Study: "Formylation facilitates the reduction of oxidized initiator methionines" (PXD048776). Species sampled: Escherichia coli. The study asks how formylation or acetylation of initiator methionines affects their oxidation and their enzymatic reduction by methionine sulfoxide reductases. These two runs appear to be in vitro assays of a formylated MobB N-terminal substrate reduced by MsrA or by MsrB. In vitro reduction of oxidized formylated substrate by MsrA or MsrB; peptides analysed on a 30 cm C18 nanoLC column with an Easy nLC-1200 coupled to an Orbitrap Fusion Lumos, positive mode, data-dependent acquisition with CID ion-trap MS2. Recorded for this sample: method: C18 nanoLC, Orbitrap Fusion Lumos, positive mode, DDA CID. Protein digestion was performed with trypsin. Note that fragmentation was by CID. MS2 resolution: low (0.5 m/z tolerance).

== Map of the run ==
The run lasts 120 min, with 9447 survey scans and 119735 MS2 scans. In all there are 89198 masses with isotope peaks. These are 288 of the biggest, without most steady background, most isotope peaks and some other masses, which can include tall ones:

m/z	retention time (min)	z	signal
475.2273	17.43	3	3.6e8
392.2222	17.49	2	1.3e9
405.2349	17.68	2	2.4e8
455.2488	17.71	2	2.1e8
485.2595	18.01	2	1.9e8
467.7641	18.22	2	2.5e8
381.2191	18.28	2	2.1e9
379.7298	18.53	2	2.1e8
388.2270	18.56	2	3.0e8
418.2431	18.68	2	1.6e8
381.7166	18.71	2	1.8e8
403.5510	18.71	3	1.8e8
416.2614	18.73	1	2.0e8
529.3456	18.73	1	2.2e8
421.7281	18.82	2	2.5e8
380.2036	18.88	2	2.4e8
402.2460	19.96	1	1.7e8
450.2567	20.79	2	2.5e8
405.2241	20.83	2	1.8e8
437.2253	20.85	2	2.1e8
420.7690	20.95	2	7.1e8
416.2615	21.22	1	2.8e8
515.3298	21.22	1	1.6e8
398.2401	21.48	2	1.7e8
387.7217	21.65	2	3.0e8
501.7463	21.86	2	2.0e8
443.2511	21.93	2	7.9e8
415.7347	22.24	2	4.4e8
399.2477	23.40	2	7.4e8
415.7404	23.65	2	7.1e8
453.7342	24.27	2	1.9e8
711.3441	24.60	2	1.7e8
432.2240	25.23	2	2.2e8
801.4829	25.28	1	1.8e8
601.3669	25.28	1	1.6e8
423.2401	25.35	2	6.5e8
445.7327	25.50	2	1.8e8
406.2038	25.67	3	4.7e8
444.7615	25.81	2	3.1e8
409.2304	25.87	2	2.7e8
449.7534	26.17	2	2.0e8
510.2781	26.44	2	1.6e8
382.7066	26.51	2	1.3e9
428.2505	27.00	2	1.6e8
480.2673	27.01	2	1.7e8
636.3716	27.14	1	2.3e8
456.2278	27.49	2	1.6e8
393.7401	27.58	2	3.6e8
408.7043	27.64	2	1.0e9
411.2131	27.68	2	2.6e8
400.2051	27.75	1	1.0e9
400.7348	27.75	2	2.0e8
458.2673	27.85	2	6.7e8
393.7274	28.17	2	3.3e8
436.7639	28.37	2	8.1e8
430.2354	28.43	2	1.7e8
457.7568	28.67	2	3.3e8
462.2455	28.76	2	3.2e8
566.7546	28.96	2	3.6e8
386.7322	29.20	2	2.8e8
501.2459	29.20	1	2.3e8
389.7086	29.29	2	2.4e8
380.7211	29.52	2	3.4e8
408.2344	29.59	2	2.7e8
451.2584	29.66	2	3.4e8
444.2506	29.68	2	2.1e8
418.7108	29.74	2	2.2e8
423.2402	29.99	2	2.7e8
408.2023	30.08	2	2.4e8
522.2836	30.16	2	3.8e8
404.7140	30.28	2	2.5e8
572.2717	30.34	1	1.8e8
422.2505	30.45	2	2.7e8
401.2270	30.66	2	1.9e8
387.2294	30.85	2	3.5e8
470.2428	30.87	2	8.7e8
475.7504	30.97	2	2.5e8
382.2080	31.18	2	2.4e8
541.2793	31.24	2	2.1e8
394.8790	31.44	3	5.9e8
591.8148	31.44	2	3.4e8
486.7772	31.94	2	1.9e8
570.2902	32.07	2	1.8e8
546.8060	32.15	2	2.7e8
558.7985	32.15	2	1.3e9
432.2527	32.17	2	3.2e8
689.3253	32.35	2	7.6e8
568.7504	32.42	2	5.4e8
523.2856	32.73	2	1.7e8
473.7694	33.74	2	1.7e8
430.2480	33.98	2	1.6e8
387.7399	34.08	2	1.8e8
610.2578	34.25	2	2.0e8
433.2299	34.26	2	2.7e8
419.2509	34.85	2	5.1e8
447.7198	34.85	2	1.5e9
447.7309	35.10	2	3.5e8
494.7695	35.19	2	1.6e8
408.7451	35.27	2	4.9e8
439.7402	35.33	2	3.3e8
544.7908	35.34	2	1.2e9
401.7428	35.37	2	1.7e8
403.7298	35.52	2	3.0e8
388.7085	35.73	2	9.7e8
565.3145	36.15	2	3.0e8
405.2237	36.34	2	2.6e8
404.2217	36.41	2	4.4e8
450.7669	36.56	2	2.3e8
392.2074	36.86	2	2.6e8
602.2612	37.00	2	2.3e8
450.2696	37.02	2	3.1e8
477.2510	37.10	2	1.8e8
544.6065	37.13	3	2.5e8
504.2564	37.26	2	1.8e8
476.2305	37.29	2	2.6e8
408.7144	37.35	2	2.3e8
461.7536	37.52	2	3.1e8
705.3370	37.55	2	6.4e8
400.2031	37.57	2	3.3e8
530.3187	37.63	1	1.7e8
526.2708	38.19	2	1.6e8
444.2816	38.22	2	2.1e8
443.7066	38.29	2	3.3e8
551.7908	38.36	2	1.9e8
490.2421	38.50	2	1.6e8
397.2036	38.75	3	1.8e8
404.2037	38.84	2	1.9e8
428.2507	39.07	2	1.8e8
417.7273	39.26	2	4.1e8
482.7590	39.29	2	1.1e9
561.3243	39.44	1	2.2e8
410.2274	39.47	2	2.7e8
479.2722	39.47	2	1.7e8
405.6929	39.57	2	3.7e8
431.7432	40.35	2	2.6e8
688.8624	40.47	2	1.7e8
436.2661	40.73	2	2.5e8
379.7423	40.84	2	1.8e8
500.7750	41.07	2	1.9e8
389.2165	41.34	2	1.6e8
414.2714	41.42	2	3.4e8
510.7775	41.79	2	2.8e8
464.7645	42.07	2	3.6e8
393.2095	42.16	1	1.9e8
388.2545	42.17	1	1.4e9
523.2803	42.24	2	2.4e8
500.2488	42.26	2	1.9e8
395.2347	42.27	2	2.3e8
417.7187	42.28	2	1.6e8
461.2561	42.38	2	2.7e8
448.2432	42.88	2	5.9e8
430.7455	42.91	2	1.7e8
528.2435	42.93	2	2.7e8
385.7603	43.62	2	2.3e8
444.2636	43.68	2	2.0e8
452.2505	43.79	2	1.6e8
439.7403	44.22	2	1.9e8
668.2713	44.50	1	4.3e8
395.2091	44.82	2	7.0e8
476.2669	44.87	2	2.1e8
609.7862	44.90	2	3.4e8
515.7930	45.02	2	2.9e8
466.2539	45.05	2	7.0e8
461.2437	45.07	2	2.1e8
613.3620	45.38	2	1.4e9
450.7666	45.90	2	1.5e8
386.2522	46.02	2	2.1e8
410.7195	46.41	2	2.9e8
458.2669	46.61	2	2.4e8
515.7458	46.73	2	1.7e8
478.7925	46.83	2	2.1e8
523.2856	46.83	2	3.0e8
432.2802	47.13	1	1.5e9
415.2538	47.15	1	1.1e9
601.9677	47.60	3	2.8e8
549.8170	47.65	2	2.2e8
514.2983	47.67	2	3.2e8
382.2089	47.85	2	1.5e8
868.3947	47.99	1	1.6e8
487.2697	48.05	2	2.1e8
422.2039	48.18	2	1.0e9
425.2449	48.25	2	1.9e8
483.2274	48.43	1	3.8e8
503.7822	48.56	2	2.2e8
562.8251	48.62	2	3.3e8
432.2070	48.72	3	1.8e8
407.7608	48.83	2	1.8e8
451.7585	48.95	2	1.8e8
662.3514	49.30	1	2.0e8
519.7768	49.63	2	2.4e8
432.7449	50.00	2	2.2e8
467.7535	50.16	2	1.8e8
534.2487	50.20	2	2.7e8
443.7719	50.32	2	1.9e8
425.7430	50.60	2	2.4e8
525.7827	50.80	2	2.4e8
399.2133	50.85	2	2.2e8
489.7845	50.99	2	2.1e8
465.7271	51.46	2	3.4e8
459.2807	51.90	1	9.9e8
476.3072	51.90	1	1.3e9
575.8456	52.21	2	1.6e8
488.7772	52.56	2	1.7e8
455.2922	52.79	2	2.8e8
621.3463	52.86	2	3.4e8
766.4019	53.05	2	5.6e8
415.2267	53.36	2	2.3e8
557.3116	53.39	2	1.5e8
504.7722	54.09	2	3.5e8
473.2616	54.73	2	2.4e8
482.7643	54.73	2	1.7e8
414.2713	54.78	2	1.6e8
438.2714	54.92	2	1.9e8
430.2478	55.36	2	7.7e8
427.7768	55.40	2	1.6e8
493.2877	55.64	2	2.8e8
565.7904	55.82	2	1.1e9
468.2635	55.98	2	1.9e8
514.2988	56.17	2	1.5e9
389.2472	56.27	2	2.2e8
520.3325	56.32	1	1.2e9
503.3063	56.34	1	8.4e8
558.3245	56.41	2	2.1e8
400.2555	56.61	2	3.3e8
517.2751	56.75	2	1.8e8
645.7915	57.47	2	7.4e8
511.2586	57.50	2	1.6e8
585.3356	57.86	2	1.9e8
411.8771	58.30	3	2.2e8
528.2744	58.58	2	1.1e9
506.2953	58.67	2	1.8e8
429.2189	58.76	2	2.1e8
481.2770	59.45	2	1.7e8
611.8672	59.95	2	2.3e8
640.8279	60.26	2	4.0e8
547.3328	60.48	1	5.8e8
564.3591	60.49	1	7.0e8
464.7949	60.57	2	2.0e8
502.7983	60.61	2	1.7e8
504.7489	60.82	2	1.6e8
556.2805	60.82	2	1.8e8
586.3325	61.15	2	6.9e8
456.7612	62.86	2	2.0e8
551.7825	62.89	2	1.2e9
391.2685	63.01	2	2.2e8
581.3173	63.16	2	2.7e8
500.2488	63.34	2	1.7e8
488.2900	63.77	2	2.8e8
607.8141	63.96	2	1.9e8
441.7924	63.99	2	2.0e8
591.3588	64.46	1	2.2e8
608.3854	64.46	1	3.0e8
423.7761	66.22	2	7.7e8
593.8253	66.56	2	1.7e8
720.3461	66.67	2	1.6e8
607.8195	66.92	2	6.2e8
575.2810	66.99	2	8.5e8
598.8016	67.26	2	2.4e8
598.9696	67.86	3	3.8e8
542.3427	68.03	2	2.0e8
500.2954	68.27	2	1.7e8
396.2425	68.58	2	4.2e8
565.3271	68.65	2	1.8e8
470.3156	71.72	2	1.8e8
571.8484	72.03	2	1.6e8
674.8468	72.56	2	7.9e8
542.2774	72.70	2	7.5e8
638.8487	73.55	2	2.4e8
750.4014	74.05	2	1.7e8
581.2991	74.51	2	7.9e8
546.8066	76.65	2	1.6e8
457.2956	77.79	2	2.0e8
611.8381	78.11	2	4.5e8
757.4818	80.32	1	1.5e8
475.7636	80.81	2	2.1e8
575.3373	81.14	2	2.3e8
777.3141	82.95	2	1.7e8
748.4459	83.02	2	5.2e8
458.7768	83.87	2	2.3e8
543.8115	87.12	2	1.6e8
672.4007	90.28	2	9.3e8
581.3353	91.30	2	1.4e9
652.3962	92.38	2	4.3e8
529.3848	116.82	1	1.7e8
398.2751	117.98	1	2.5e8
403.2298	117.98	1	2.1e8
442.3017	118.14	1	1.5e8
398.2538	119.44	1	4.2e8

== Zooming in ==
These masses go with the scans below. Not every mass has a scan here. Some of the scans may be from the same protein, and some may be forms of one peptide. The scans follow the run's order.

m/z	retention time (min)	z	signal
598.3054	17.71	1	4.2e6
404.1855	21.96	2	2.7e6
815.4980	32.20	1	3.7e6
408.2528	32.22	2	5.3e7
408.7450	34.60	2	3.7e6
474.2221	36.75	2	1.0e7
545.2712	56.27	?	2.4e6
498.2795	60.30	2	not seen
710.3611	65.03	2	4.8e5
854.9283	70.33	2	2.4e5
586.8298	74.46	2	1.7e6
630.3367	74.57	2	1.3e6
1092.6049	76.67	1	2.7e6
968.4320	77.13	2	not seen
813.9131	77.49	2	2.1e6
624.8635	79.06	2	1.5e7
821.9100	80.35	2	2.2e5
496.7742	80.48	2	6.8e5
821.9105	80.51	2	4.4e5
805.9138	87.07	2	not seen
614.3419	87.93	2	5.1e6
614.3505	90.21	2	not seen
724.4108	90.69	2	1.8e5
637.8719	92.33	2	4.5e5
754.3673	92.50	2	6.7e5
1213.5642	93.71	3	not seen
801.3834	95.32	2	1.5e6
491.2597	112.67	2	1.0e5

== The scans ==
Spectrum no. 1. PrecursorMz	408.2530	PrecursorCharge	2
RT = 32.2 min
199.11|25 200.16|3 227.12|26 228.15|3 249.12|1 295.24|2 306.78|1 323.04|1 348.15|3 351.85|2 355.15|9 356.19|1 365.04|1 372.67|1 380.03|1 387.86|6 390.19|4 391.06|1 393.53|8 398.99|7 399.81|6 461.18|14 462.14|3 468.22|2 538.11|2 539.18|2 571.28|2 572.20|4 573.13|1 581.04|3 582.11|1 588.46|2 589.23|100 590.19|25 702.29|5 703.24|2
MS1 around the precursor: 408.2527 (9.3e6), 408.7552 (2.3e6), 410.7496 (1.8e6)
Assignments: 348.15 y3 +NSK, 461.18 y4 +I, 589.23 y5 +Q, 295.24 y5²⁺, 702.29 y6 +I, 351.85 y6²⁺, 227.12 b2 +II, 355.15 b3 +Q, 468.22 b4 +I, 571.28 y5-H2O, 572.20 y5-NH3, 199.11 a2, 356.19 b3 13C, 462.14 y4 13C, 573.13 y5-NH3 13C, 590.19 y5 13C, 703.24 y6 13C
Suggested sequence: IIQINSK - 99%

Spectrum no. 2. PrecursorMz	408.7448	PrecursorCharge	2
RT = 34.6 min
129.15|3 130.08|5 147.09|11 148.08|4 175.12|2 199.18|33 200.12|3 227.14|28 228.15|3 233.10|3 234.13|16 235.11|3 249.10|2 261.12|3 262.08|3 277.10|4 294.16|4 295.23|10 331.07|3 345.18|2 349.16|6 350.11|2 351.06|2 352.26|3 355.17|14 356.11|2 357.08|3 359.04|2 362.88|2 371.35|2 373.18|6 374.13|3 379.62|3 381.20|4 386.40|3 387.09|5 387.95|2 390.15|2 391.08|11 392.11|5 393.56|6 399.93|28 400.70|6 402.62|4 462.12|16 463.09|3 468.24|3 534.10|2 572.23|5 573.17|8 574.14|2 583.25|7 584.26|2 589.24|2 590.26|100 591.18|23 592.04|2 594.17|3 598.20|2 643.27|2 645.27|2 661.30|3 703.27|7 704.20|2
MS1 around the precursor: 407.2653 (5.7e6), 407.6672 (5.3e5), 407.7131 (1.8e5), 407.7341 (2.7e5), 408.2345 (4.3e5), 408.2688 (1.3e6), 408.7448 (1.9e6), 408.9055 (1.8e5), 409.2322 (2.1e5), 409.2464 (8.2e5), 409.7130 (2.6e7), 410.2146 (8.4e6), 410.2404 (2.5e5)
Compared with scan 1, this peptide measures about 0.98 Da heavier. The peaks in common include scan 1's b2, b3 and b4.
Assignments: 147.09 y1 +K, 234.13 y2 +S, 349.16 y3 +N(deam), 462.12 y4 +I, 590.26 y5 +Q, 703.27 y6 +I, 227.14 b2 +II, 355.17 b3 +Q, 468.24 b4 +I, 583.25 b5 +N(deam), 129.15 y1-H2O, 130.08 y1-NH3, 331.07 y3-H2O, 572.23 y5-H2O, 199.18 a2, 399.93 parent-H2O²⁺, 350.11 y3 13C, 356.11 b3 13C, 463.09 y4 13C, 584.26 b5 13C, 591.18 y5 13C, 704.20 y6 13C
Suggested sequence: IIQIN(deam)SK - 99%

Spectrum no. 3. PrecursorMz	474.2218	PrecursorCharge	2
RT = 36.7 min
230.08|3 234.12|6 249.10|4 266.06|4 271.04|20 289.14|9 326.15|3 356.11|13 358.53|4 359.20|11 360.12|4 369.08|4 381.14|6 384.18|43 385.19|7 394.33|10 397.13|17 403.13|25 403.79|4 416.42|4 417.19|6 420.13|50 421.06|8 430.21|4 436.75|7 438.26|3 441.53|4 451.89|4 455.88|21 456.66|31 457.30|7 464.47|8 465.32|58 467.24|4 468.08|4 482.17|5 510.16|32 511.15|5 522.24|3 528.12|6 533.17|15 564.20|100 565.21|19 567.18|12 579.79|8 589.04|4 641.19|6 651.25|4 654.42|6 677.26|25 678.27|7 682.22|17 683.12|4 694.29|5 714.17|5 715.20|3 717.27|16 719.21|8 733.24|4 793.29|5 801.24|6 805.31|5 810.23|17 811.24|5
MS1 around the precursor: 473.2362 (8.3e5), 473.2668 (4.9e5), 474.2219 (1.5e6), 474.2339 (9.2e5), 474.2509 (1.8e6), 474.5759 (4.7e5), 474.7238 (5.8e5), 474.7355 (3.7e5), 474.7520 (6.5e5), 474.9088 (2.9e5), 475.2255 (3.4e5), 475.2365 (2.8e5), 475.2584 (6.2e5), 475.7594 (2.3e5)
Assignments: 234.12 y2 +SK, 420.13 y3 +W, 567.18 y4 +F, 682.22 y5 +D, 810.23 y6 +Q, 266.06 b2 +HQ, 381.14 b3 +D, 528.12 b4 +F, 714.17 b5 +W, 801.24 b6 +S, 403.13 y3-NH3, 793.29 y6-NH3, 249.10 b2-NH3, 510.16 b4-H2O, 465.32 parent-H2O²⁺, 421.06 y3 13C, 683.12 y5 13C, 811.24 y6 13C
Suggested sequence: HQDFWSK - 99%

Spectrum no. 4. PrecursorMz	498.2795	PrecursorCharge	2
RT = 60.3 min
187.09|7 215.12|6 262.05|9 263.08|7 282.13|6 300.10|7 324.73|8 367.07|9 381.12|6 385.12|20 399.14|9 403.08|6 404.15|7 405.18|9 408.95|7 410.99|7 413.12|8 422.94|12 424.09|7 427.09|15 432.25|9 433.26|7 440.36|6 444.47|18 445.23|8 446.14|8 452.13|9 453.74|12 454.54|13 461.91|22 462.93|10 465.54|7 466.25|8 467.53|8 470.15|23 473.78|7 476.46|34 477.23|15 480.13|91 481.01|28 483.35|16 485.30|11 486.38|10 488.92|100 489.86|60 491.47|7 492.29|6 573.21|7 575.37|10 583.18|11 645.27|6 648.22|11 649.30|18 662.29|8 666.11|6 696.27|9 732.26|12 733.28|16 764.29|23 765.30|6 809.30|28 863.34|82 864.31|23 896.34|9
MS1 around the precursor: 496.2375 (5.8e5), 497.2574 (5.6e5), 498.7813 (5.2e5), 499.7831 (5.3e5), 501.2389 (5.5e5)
Assignments: 446.14 y4, 583.18 y5 +H, 696.27 y6 +I, 809.30 y7 +L, 405.18 y7²⁺, 896.34 y8 +S, 187.09 b2 +VS, 300.10 b3 +L, 413.12 b4 +I, 649.30 b6 +HV, 764.29 b7 +D, 863.34 b8 +V, 432.25 b8²⁺, 282.13 b3-H2O, 488.92 parent-H2O²⁺, 765.30 b7 13C, 864.31 b8 13C
Suggested sequence: VSLIHVDVN - 99%

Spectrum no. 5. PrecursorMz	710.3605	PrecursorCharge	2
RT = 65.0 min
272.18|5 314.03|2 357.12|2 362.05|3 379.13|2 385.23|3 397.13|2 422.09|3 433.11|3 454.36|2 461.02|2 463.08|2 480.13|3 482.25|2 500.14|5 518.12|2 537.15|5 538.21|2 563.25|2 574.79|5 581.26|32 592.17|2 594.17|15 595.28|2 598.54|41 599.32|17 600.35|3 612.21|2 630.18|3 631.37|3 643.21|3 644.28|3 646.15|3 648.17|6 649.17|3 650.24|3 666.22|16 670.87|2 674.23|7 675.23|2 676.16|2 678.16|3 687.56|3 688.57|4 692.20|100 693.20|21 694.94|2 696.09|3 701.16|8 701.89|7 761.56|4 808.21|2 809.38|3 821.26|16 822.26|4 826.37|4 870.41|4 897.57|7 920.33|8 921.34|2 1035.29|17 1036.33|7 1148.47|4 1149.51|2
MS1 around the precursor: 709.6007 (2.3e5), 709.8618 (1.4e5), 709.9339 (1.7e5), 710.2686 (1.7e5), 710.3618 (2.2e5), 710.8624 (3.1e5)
Assignments: 422.09 y3 +M(ox)QK, 537.15 y4 +D, 594.17 y5 +G, 821.26 y7 +NL, 920.33 y8 +V, 1035.29 y9 +D, 1148.47 y10 +I, 574.79 y10²⁺, 631.37 y11²⁺ +L, 272.18 b3 +TGL, 385.23 b4 +I, 500.14 b5 +D, 826.37 b8 +VNL, 482.25 b5-H2O, 581.26 b6-H2O, 809.38 b8-NH3, 357.12 a4, 538.21 y4 13C, 595.28 y5 13C, 822.26 y7 13C, 921.34 y8 13C, 1036.33 y9 13C, 1149.51 y10 13C
Suggested sequence: TGLIDVNLGDM(ox)QK - 99%

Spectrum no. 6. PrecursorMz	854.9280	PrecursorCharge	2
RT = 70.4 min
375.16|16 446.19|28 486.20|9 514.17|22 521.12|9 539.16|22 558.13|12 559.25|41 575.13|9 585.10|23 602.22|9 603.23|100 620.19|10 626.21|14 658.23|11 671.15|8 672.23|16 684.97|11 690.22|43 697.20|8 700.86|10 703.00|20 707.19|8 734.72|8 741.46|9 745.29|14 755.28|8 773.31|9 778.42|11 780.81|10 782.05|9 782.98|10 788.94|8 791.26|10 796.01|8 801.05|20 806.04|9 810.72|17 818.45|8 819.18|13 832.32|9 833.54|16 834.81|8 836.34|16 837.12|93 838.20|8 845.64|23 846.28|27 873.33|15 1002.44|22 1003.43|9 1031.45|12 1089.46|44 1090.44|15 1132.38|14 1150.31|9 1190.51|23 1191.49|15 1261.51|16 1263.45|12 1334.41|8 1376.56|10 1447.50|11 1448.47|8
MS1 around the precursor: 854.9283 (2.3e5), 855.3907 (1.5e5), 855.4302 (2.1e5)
Assignments: 375.16 y3 +LSR, 446.19 y4 +A, 559.25 y5 +L, 658.23 y6 +V, 745.29 y7 +S, 873.33 y8 +Q, 1002.44 y9 +E, 1089.46 y10 +S, 1190.51 y11 +T, 1261.51 y12 +A, 1376.56 y13 +D, 620.19 b7, 707.19 b8 +S, 836.34 b9 +E, 1150.31 b12 +QSV, 1263.45 b13 +L, 1334.41 b14 +A, 602.22 b7-H2O, 1132.38 b12-H2O, 1447.50 b15 or y14, 1003.43 y9 13C, 1090.44 y10 13C, 1191.49 y11 13C
Suggested sequence: GFGADATSEQSVLALSR - 99%

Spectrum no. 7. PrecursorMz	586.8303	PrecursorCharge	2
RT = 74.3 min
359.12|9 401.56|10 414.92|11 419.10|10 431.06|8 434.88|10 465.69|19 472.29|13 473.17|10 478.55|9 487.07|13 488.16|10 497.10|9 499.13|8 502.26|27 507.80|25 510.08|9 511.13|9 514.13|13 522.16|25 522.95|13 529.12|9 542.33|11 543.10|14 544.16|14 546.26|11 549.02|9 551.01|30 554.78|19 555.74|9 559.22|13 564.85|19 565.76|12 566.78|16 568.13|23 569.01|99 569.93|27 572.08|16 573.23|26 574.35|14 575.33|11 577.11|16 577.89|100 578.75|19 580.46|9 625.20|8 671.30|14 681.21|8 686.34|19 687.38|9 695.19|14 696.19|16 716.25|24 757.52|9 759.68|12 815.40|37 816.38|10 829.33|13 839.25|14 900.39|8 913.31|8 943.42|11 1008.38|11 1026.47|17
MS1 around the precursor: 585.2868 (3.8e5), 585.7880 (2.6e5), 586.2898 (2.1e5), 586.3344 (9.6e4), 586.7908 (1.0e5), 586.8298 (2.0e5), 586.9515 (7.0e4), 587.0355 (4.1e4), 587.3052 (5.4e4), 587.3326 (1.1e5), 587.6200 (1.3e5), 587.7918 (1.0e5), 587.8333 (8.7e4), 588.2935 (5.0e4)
Assignments: 502.26 y4, 573.23 y5 +A, 686.34 y6 +L, 815.40 y7 +E, 943.42 y8 +Q, 487.07 b5, 671.30 b7 +LA, 913.31 b9 +EI, 1026.47 b10 +L, 577.89 parent-H2O²⁺, 687.38 y6 13C, 816.38 y7 13C
Suggested sequence: ASAQELAEILK - 99%

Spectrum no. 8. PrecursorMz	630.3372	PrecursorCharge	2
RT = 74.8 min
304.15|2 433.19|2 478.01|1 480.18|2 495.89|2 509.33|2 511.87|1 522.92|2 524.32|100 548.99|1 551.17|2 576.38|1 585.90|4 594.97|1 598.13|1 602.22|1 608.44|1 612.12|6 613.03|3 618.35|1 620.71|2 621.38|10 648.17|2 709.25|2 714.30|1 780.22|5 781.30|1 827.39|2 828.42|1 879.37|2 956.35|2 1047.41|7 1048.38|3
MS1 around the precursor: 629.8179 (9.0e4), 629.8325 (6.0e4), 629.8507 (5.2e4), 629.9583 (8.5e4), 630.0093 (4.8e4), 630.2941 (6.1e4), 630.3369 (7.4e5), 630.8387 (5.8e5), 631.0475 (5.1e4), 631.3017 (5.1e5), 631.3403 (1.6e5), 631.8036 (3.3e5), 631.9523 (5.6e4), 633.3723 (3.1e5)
Assignments: 709.25 y5, 780.22 y6 +A, 1047.41 y9 +PAV, 524.32 y9²⁺, 480.18 b5, 551.17 b6 +A, 956.35 b9 +M(diox)LE, 621.38 parent-H2O²⁺, 781.30 y6 13C, 1048.38 y9 13C
Suggested sequence: VLPAVAM(diox)LEER - 90%

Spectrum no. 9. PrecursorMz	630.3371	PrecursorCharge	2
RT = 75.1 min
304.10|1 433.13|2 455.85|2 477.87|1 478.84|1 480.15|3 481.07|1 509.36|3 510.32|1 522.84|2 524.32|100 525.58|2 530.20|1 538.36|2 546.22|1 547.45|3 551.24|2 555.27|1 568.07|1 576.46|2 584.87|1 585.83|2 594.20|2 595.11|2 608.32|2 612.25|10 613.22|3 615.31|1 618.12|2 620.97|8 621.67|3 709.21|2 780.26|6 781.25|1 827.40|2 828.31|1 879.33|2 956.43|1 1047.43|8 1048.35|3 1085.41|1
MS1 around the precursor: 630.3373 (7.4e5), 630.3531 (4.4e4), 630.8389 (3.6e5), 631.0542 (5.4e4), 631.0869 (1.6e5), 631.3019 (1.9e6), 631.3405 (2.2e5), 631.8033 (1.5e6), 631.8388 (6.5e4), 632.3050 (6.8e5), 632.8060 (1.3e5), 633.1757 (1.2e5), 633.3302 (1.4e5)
The same precursor as scan 8 and at about the same time. The peaks in common include scan 8's b5, b6, b9, y5, y6, y9 and y9²⁺.
Assignments: 304.10 y2 +ER, 433.13 y3 +E, 546.22 y4 +L, 709.21 y5 +M(diox), 780.26 y6 +A, 879.33 y7 +V, 1047.43 y9 +PA, 524.32 y9²⁺, 480.15 b5, 551.24 b6 +A, 827.40 b8 +M(diox)L, 956.43 b9 +E, 481.07 b5 13C, 781.25 y6 13C, 828.31 b8 13C, 1048.35 y9 13C
Suggested sequence: VLPAVAM(diox)LEER - 90%

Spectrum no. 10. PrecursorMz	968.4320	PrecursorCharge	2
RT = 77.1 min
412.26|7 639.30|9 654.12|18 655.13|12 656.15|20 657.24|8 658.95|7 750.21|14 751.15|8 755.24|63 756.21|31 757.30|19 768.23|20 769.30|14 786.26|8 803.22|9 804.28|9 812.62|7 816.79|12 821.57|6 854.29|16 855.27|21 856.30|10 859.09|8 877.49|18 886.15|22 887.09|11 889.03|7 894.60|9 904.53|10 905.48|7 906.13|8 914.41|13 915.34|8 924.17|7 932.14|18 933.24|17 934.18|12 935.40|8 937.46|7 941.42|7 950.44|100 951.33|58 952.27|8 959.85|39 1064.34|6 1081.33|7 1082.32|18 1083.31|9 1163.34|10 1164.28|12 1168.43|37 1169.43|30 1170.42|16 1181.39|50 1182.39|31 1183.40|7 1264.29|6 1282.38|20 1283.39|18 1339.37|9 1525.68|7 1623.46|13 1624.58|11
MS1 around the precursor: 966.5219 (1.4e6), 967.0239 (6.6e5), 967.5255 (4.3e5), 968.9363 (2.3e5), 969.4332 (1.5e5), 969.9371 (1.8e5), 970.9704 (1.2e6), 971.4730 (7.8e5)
Assignments: 412.26 y3 +VM(ox)F, 654.12 y6 +GGQ, 755.24 y7 +T, 854.29 y8 +V, 1081.33 y10 +IN, 1168.43 y11 +S, 768.23 b7, 855.27 b8 +S, 1082.32 b10 +IN, 1181.39 b11 +V, 1282.38 b12 +T, 1339.37 b13 +G, 750.21 b7-H2O, 1163.34 b11-H2O, 1164.28 b11-NH3, 1264.29 b12-H2O, 959.85 parent-H2O²⁺, 756.21 y7 13C, 856.30 b8 13C, 1083.31 b10 13C, 1169.43 y11 13C, 1182.39 b11 13C, 1283.39 b12 13C
Suggested sequence: ASYC(cam)TGQSINVTGGQVM(ox)F - 90%

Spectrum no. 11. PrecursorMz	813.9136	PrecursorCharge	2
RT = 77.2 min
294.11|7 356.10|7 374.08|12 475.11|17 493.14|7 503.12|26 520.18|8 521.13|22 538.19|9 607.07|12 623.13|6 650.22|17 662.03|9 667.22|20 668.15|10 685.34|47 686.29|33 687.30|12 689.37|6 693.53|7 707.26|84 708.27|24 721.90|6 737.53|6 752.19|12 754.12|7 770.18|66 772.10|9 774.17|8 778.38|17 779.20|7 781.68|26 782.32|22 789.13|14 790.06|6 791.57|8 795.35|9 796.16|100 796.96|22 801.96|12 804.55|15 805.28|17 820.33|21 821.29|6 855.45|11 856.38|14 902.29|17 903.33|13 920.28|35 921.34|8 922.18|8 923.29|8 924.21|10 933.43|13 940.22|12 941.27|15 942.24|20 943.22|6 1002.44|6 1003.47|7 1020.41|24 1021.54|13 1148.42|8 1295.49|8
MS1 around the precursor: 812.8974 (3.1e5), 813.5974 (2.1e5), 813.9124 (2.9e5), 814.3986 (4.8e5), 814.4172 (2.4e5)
Assignments: 707.26 y6, 820.33 y7 +L, 933.43 y8 +L, 1020.41 y9 +S, 1148.42 y10 +Q, 1295.49 y11 +F, 721.90 y12²⁺ +M(ox), 770.18 y13²⁺ +P, 607.07 b5, 920.28 b8 +SLL, 689.37 y6-H2O, 1002.44 y9-H2O, 1003.47 y9-NH3, 789.13 b7-H2O, 902.29 b8-H2O, 708.27 y6 13C, 790.06 b7-H2O 13C, 821.29 y7 13C, 921.34 b8 13C, 1021.54 y9 13C
Suggested sequence: SPM(ox)FQSLLPQYATK - 99%

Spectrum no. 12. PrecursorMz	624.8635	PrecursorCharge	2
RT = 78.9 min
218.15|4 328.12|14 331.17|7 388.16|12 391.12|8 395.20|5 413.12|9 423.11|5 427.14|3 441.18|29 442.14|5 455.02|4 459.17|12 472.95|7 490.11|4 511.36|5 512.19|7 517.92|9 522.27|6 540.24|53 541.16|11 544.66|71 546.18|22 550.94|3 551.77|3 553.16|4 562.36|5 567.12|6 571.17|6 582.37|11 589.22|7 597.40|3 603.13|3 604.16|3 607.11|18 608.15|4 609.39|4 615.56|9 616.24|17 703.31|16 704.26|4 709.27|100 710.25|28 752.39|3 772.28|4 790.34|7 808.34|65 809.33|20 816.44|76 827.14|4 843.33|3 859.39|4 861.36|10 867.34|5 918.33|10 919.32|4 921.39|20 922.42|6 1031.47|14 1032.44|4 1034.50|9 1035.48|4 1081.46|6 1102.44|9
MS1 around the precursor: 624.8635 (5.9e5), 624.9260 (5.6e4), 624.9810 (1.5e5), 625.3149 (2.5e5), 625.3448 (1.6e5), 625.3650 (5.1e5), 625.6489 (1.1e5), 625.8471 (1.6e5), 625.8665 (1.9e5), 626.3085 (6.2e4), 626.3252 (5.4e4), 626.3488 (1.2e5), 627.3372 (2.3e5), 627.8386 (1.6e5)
Assignments: 218.15 y2 +AK, 331.17 y3 +I, 388.16 y4 +G, 459.17 y5 +A, 546.18 y6 +S, 709.27 y7 +Y, 808.34 y8 +V, 921.39 y9 +L, 1034.50 y10 +L, 517.92 y10²⁺, 328.12 b3 +VDL, 441.18 b4 +L, 540.24 b5 +V, 703.31 b6 +Y, 861.36 b8 +SA, 918.33 b9 +G, 1031.47 b10 +I, 1102.44 b11 +A, 423.11 b4-H2O, 522.27 b5-H2O, 772.28 b7-H2O, 843.33 b8-H2O, 413.12 a4, 512.19 a5, 615.56 parent-H2O²⁺, 541.16 b5 13C, 704.26 b6 13C, 710.25 y7 13C, 809.33 y8 13C, 919.32 b9 13C, 922.42 y9 13C, 1032.44 b10 13C, 1035.48 y10 13C
Suggested sequence: VDLLVYSAGIAK - 99%

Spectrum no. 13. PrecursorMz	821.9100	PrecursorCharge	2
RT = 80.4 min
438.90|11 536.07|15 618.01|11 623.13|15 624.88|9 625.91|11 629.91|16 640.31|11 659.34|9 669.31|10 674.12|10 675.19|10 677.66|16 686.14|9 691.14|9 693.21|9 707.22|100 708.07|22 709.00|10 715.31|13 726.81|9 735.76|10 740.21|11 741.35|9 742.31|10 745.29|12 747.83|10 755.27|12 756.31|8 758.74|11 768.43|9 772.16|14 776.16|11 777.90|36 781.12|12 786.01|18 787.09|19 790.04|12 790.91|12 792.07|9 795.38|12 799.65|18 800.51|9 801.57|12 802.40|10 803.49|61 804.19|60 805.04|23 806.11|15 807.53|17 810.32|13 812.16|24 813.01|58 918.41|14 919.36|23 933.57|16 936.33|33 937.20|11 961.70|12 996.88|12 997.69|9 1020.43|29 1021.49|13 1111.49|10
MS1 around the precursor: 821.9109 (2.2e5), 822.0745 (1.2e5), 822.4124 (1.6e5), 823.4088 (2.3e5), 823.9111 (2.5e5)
Assignments: 707.22 y6, 933.57 y8 +LL, 1020.43 y9 +S, 623.13 b5, 936.33 b8 +SLL, 693.21 b6-NH3, 919.36 b8-NH3, 813.01 parent-H2O²⁺, 708.07 y6 13C, 937.20 b8 13C, 1021.49 y9 13C
Suggested sequence: SPM(diox)FQSLLPQYATK - 40%; something else - 60%

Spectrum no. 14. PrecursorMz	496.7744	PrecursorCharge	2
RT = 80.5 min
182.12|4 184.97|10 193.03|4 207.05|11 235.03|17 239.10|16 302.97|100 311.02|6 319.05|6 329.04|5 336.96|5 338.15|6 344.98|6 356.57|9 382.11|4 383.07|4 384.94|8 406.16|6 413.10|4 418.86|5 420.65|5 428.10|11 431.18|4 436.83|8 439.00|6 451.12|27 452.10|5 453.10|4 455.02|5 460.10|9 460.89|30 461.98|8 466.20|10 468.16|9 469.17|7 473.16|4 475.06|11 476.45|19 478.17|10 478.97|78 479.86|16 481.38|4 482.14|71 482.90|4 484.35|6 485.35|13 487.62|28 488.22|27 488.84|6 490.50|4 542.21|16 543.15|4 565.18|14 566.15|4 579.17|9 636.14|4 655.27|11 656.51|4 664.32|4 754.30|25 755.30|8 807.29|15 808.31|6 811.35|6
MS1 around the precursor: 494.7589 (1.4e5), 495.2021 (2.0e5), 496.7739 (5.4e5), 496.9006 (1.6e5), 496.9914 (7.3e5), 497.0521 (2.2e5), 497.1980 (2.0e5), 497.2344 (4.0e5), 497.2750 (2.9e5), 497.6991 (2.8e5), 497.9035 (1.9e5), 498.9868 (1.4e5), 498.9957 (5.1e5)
Assignments: 182.12 y1 +Y, 239.10 y2 +G, 338.15 y3 +V, 451.12 y4 +L, 565.18 y5 +N, 664.32 y6 +V, 329.04 b3 +SLQ, 428.10 b4 +V, 542.21 b5 +N, 655.27 b6 +L, 754.30 b7 +V, 811.35 b8 +G, 311.02 b3-H2O, 487.62 parent-H2O²⁺, 452.10 y4 13C, 543.15 b5 13C, 566.15 y5 13C, 755.30 b7 13C
Suggested sequence: SLQVNLVGY - 99%

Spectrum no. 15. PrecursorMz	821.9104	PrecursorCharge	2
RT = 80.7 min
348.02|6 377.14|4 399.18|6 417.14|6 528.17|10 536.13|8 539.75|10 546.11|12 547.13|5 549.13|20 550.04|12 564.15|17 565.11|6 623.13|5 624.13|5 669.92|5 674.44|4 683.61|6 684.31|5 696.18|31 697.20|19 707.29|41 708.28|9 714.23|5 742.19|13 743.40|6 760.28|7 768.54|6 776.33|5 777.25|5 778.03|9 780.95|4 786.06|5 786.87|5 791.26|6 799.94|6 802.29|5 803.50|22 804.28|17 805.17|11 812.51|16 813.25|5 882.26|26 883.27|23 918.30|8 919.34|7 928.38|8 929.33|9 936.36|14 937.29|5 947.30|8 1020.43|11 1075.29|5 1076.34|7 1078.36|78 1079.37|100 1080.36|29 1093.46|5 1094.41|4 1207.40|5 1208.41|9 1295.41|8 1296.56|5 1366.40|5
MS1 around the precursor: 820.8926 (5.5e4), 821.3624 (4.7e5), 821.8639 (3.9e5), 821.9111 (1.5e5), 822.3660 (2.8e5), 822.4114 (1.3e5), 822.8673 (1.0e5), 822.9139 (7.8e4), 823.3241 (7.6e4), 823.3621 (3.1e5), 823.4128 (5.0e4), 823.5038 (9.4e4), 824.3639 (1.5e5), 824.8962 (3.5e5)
Assignments: 707.29 y6, 1020.43 y9 +SLL, 1295.41 y11 +FQ, 348.02 b3 +SPM(diox), 623.13 b5 +FQ, 936.36 b8 +SLL, 802.29 y7-H2O, 803.50 y7-NH3, 918.30 b8-H2O, 708.28 y6 13C, 937.29 b8 13C
Suggested sequence: SPM(diox)FQSLLPQYATK - 30%; something else - 70%

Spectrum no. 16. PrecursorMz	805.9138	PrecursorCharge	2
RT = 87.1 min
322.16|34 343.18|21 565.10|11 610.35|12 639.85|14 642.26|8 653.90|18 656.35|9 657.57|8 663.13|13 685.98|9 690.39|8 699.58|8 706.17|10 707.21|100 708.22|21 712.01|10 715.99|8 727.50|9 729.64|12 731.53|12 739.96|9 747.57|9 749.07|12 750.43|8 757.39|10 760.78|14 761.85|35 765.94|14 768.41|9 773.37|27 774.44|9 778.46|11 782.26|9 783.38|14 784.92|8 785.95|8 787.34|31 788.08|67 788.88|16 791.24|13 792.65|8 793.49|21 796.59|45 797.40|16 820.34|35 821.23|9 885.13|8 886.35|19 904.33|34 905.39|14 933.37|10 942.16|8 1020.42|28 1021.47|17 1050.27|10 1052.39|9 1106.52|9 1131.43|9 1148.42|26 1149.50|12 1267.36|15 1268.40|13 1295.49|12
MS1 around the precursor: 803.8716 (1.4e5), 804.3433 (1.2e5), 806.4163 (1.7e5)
Relative to scan 11, the neutral mass is about 16.00 Da lighter. Recurring here: that scan's y6, y7, y8, y9, y10 and y11. Moved by the same mass: scan 11's b8 to 904.33.
Assignments: 707.21 y6, 820.34 y7 +L, 933.37 y8 +L, 1020.42 y9 +S, 1148.42 y10 +Q, 1295.49 y11 +F, 791.24 b7, 904.33 b8 +L, 1131.43 y10-NH3, 886.35 b8-H2O, 796.59 parent-H2O²⁺, 708.22 y6 13C, 821.23 y7 13C, 905.39 b8 13C, 1021.47 y9 13C, 1149.50 y10 13C
Suggested sequence: SPMFQSLLPQYATK - 99%

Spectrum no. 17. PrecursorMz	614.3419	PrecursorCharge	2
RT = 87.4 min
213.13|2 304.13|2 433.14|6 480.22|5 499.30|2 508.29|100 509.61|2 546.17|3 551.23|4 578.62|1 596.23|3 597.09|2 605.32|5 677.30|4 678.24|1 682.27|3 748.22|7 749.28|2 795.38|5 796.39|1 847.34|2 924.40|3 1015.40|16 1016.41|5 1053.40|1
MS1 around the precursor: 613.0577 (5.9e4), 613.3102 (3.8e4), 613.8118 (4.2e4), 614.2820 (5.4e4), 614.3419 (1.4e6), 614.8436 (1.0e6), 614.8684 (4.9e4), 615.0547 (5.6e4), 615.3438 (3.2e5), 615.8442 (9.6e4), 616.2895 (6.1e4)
Against scan 9, this peptide measures about 31.99 Da lighter. Shared peaks include that scan's b5, b6, y2, y3 and y4. Shifted by that mass: that scan's b8 to 795.38, b9 to 924.40, y5 to 677.30, y6 to 748.22, y7 to 847.34.
Assignments: 304.13 y2 +ER, 433.14 y3 +E, 546.17 y4 +L, 677.30 y5 +M, 748.22 y6 +A, 847.34 y7 +V, 1015.40 y9 +PA, 508.29 y9²⁺, 213.13 b2 +VL, 480.22 b5 +PAV, 551.23 b6 +A, 682.27 b7 +M, 795.38 b8 +L, 924.40 b9 +E, 1053.40 b10 +E, 605.32 parent-H2O²⁺, 678.24 y5 13C, 749.28 y6 13C, 796.39 b8 13C, 1016.41 y9 13C
Suggested sequence: VLPAVAMLEER - 99%

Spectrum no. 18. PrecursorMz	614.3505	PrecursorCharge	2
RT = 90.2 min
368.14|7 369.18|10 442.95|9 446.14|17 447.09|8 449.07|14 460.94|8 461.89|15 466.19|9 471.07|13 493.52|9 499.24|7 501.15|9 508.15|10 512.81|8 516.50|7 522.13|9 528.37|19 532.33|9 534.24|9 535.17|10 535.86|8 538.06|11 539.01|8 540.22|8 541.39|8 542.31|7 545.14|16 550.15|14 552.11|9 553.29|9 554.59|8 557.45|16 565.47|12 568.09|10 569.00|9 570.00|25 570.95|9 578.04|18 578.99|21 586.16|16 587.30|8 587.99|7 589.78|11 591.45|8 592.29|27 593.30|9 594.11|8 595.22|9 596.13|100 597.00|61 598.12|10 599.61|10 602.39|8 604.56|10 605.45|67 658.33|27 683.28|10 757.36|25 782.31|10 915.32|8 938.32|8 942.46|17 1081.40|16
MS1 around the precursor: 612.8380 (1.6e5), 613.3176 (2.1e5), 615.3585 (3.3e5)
Assignments: 446.14 y4, 545.14 y5 +V, 658.33 y6 +L, 757.36 y7 +V, 942.46 y9 +GQ, 528.37 y10²⁺ +L, 471.07 b5, 683.28 b7 +VL, 782.31 b8 +V, 1081.40 b11 +DAI, 552.11 b6-H2O, 605.45 parent-H2O²⁺
Suggested sequence: GDLGQVLVDAIK - 99%

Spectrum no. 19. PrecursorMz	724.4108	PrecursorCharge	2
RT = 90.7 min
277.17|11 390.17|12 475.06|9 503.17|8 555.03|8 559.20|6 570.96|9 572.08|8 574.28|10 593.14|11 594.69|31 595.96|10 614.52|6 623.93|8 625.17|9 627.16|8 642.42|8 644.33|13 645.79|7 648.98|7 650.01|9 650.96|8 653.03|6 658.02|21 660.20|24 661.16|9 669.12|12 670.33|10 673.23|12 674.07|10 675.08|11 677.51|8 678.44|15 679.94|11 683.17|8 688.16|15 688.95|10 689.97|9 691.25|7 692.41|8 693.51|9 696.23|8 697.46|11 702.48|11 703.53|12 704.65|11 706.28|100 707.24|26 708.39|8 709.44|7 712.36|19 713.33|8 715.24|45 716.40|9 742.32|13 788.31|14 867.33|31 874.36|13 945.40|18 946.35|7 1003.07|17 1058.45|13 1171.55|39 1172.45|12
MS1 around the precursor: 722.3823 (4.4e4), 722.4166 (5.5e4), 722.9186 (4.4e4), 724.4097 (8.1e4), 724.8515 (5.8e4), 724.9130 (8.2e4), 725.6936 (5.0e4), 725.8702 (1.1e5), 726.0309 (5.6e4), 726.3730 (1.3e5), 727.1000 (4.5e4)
Assignments: 660.20 y6, 874.36 y8 +VD, 945.40 y9 +A, 1058.45 y10 +I, 1171.55 y11 +L, 277.17 b2 +(+26)-HI, 390.17 b3 +L, 503.17 b4 +I, 574.28 b5 +A, 673.23 b6 +V, 788.31 b7 +D, 715.24 parent-H2O²⁺, 661.16 y6 13C, 946.35 y9 13C, 1172.45 y11 13C
Suggested sequence: (+26)-HILIAVDLSPESK - 75%; something else - 25%

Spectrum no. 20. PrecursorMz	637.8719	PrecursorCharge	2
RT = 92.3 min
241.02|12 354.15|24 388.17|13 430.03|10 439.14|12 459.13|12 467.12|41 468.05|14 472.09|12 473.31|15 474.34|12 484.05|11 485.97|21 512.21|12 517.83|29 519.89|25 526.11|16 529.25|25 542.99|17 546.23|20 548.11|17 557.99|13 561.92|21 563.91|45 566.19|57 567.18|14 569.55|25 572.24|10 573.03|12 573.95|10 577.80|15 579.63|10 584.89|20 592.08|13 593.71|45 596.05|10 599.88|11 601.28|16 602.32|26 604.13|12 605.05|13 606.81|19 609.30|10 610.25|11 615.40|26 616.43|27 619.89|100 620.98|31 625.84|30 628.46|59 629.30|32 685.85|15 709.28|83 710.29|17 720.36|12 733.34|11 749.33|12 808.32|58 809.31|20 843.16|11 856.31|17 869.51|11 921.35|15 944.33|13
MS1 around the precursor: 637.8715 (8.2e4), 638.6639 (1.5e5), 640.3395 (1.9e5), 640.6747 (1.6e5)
Relative to scan 12, this peptide measures about 26.02 Da heavier. The peaks in common include that scan's y4, y5, y6, y7, y8, y9 and y10²⁺. Moved by the same mass: scan 12's b3 to 354.15, b4 to 467.12, b5 to 566.19, b9 to 944.33.
Assignments: 388.17 y4, 459.13 y5 +A, 546.23 y6 +S, 709.28 y7 +Y, 808.32 y8 +V, 921.35 y9 +L, 517.83 y10²⁺ +L, 241.02 b2 +(+26)-VD, 354.15 b3 +L, 467.12 b4 +L, 566.19 b5 +V, 944.33 b9, 439.14 a4, 628.46 parent-H2O²⁺, 468.05 b4 13C, 567.18 b5 13C, 710.29 y7 13C, 809.31 y8 13C
Suggested sequence: (+26)-VDLLVYSAGIAK - 80%; something else - 20%

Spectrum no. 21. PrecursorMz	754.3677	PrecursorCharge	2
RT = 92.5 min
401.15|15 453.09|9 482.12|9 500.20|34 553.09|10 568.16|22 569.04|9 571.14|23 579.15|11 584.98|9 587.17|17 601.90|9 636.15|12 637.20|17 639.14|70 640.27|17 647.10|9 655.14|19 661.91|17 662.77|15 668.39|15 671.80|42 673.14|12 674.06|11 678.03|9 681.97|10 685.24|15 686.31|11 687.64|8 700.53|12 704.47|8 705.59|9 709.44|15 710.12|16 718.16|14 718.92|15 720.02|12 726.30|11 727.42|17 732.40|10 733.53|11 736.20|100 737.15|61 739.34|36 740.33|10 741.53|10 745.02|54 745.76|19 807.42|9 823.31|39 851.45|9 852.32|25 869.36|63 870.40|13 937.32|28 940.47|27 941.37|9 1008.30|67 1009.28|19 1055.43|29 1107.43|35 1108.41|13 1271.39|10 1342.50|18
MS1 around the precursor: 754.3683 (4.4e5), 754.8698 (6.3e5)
Assignments: 453.09 y4, 568.16 y5 +D, 639.14 y6 +A, 823.31 y8 +AI, 937.32 y9 +N, 1008.30 y10 +A, 1107.43 y11 +V, 401.15 b4, 500.20 b5 +V, 571.14 b6 +A, 685.24 b7 +N, 869.36 b9 +AI, 940.47 b10 +A, 1055.43 b11 +D, 1271.39 b13 +SE, 1342.50 b14 +A, 482.12 b5-H2O, 851.45 b9-H2O, 852.32 b9-NH3, 745.02 parent-H2O²⁺, 569.04 y5 13C, 640.27 y6 13C, 870.40 b9 13C, 941.37 b10 13C, 1009.28 y10 13C, 1108.41 y11 13C
Suggested sequence: GTEIVANAIADSEAF - 99%

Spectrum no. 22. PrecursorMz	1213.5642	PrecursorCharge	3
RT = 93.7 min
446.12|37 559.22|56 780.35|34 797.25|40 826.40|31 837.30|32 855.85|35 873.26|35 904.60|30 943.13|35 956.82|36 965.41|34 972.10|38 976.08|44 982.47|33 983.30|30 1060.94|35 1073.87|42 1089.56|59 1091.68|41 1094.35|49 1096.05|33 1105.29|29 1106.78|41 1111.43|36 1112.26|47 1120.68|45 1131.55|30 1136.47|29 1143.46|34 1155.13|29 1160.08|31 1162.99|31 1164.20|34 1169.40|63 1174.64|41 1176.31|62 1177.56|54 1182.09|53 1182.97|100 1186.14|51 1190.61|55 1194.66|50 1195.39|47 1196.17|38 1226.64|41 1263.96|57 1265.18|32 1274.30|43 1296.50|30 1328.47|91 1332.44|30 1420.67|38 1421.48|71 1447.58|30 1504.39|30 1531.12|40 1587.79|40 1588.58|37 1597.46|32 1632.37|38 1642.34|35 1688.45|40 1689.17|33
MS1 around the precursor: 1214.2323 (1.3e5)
Assignments: 446.12 y4, 559.22 y5 +L, 873.26 y8 +QSV, 1089.56 y10 +SE, 1190.61 y11 +T, 1447.58 y14 +ADA, 1504.39 y15 +G, 972.10 y19²⁺, 1182.09 y23²⁺, 1263.96 y24²⁺ +Y, 1328.47 y25²⁺ +E, 1420.67 y27²⁺ +NA, 797.25 b8, 982.47 b10 +NA, 1111.43 b11 +E, 1688.45 b33²⁺, 965.41 b18²⁺ or b10-NH3, 1274.30 b25²⁺ or b12
Suggested sequence: AANVAQEINAEYGESM(ox)AYGFGADATSEQSVLALSR as its M+2 isotope - 50%; AAN(deam)VAQEINAEYGESM(ox)AYGFGADATSEQSVLALSR as its M+1 isotope - 25%; AANVAQEIN(deam)AEYGESM(ox)AYGFGADATSEQSVLALSR as its M+1 isotope - 10%; AANVAQ(deam)EINAEYGESM(ox)AYGFGADATSEQSVLALSR as its M+1 isotope - 5%
Deamidation and a 13C precursor both add about 1 Da.

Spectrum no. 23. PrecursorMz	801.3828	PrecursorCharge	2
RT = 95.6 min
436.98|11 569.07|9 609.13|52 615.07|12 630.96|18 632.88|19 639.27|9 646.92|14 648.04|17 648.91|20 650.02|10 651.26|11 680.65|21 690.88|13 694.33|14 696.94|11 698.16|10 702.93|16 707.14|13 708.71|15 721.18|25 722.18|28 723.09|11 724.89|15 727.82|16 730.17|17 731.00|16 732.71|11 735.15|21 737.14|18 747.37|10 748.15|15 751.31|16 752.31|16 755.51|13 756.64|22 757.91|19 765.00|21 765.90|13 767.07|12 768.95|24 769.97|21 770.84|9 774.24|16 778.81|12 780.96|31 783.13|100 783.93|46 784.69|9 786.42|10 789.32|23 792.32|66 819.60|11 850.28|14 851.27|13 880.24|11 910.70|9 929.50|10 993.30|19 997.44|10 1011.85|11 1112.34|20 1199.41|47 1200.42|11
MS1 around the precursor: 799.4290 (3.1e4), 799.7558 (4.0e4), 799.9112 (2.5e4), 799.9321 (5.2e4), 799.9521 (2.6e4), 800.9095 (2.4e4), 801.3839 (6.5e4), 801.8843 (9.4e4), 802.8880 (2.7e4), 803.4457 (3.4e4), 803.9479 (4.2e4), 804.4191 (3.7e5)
Assignments: 436.98 y3 +FDR, 609.13 y5 +GD, 722.18 y6 +L, 850.28 y7 +Q, 997.44 y8 +F, 1112.34 y9 +D, 1199.41 y10 +S, 730.17 y12²⁺ +FI, 880.24 b8, 993.30 b9 +L, 792.32 parent-H2O²⁺, 723.09 y6 13C, 1200.42 y10 13C
Suggested sequence: AAFISDFQLGDFDR - 99%

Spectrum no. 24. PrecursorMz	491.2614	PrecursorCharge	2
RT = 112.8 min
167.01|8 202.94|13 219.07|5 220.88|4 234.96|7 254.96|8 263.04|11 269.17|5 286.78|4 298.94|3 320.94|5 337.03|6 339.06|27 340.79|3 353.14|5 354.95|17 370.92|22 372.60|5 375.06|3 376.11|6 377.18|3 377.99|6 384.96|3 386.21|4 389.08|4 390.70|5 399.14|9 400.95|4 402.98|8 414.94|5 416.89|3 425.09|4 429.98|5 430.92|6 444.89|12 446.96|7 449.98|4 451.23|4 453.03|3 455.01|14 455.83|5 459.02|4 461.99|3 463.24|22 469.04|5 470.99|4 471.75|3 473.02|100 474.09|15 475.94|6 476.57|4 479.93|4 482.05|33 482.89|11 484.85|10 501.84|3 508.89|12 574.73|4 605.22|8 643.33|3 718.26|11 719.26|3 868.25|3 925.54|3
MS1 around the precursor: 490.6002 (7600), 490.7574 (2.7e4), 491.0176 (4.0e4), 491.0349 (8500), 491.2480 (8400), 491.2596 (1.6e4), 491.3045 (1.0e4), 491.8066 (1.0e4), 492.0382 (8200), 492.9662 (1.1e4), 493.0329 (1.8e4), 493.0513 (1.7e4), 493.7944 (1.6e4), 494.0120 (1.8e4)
Assignments: no assignments
Suggested sequence: no confident match

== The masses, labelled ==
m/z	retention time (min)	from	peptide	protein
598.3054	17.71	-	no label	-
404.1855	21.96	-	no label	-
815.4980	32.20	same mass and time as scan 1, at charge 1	IIQINSK	srlD
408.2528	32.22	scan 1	IIQINSK	srlD
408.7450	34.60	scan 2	IIQIN(deam)SK	srlD
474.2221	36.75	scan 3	HQDFWSK	uspA
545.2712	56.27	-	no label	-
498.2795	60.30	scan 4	VSLIHVDVN	uspA
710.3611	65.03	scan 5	TGLIDVNLGDM(ox)QK	uspA
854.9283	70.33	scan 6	GFGADATSEQSVLALSR	srlD
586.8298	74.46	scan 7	ASAQELAEILK	pgk
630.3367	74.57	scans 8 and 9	VLPAVAM(diox)LEER	pgk
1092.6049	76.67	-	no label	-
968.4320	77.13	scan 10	ASYC(cam)TGQSINVTGGQVM(ox)F	srlD
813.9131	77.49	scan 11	SPM(ox)FQSLLPQYATK	srlD
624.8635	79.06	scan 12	VDLLVYSAGIAK	srlD
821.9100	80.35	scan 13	SPM(diox)FQSLLPQYATK (only a guess)	srlD, if the peptide is right
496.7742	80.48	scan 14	SLQVNLVGY	srlD
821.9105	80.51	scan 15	SPM(diox)FQSLLPQYATK (only a guess)	srlD, if the peptide is right
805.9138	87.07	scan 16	SPMFQSLLPQYATK	srlD
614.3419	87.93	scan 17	VLPAVAMLEER	pgk
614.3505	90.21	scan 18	GDLGQVLVDAIK	uspA
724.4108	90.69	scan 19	(+26)-HILIAVDLSPESK (uncertain)	uspA, if the peptide is right
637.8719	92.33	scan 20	(+26)-VDLLVYSAGIAK (uncertain)	srlD, if the peptide is right
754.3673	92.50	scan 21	GTEIVANAIADSEAF	pgk
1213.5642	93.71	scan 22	AANVAQEINAEYGESM(ox)AYGFGADATSEQSVLALSR as its M+2 isotope (uncertain)	srlD
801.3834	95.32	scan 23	AAFISDFQLGDFDR	srlD
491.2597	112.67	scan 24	no label	-

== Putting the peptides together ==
- Scans 1, 2, 6, 10, 11, 12, 14, 16, 22 and 23: 8 peptides of Sorbitol-6-phosphate 2-dehydrogenase (srlD, P05707). These scans cover residues 39-73, 82-116, 136-142, 190-203 and 242-259 of its 259 residues. Scans 13, 15 and 20 may belong here too.
- Scans 3, 4, 5 and 18: 4 peptides of Universal stress protein A (uspA, P0AED2). These scans cover residues 34-42, 48-60, 89-100 and 112-118 of its 144 residues. Scan 19 may belong here too.
- Scans 7, 8, 9, 17 and 21: 3 peptides of Phosphoglycerate kinase (pgk, Q8XD03). These scans cover residues 289-299, 321-335 and 374-384 of its 387 residues.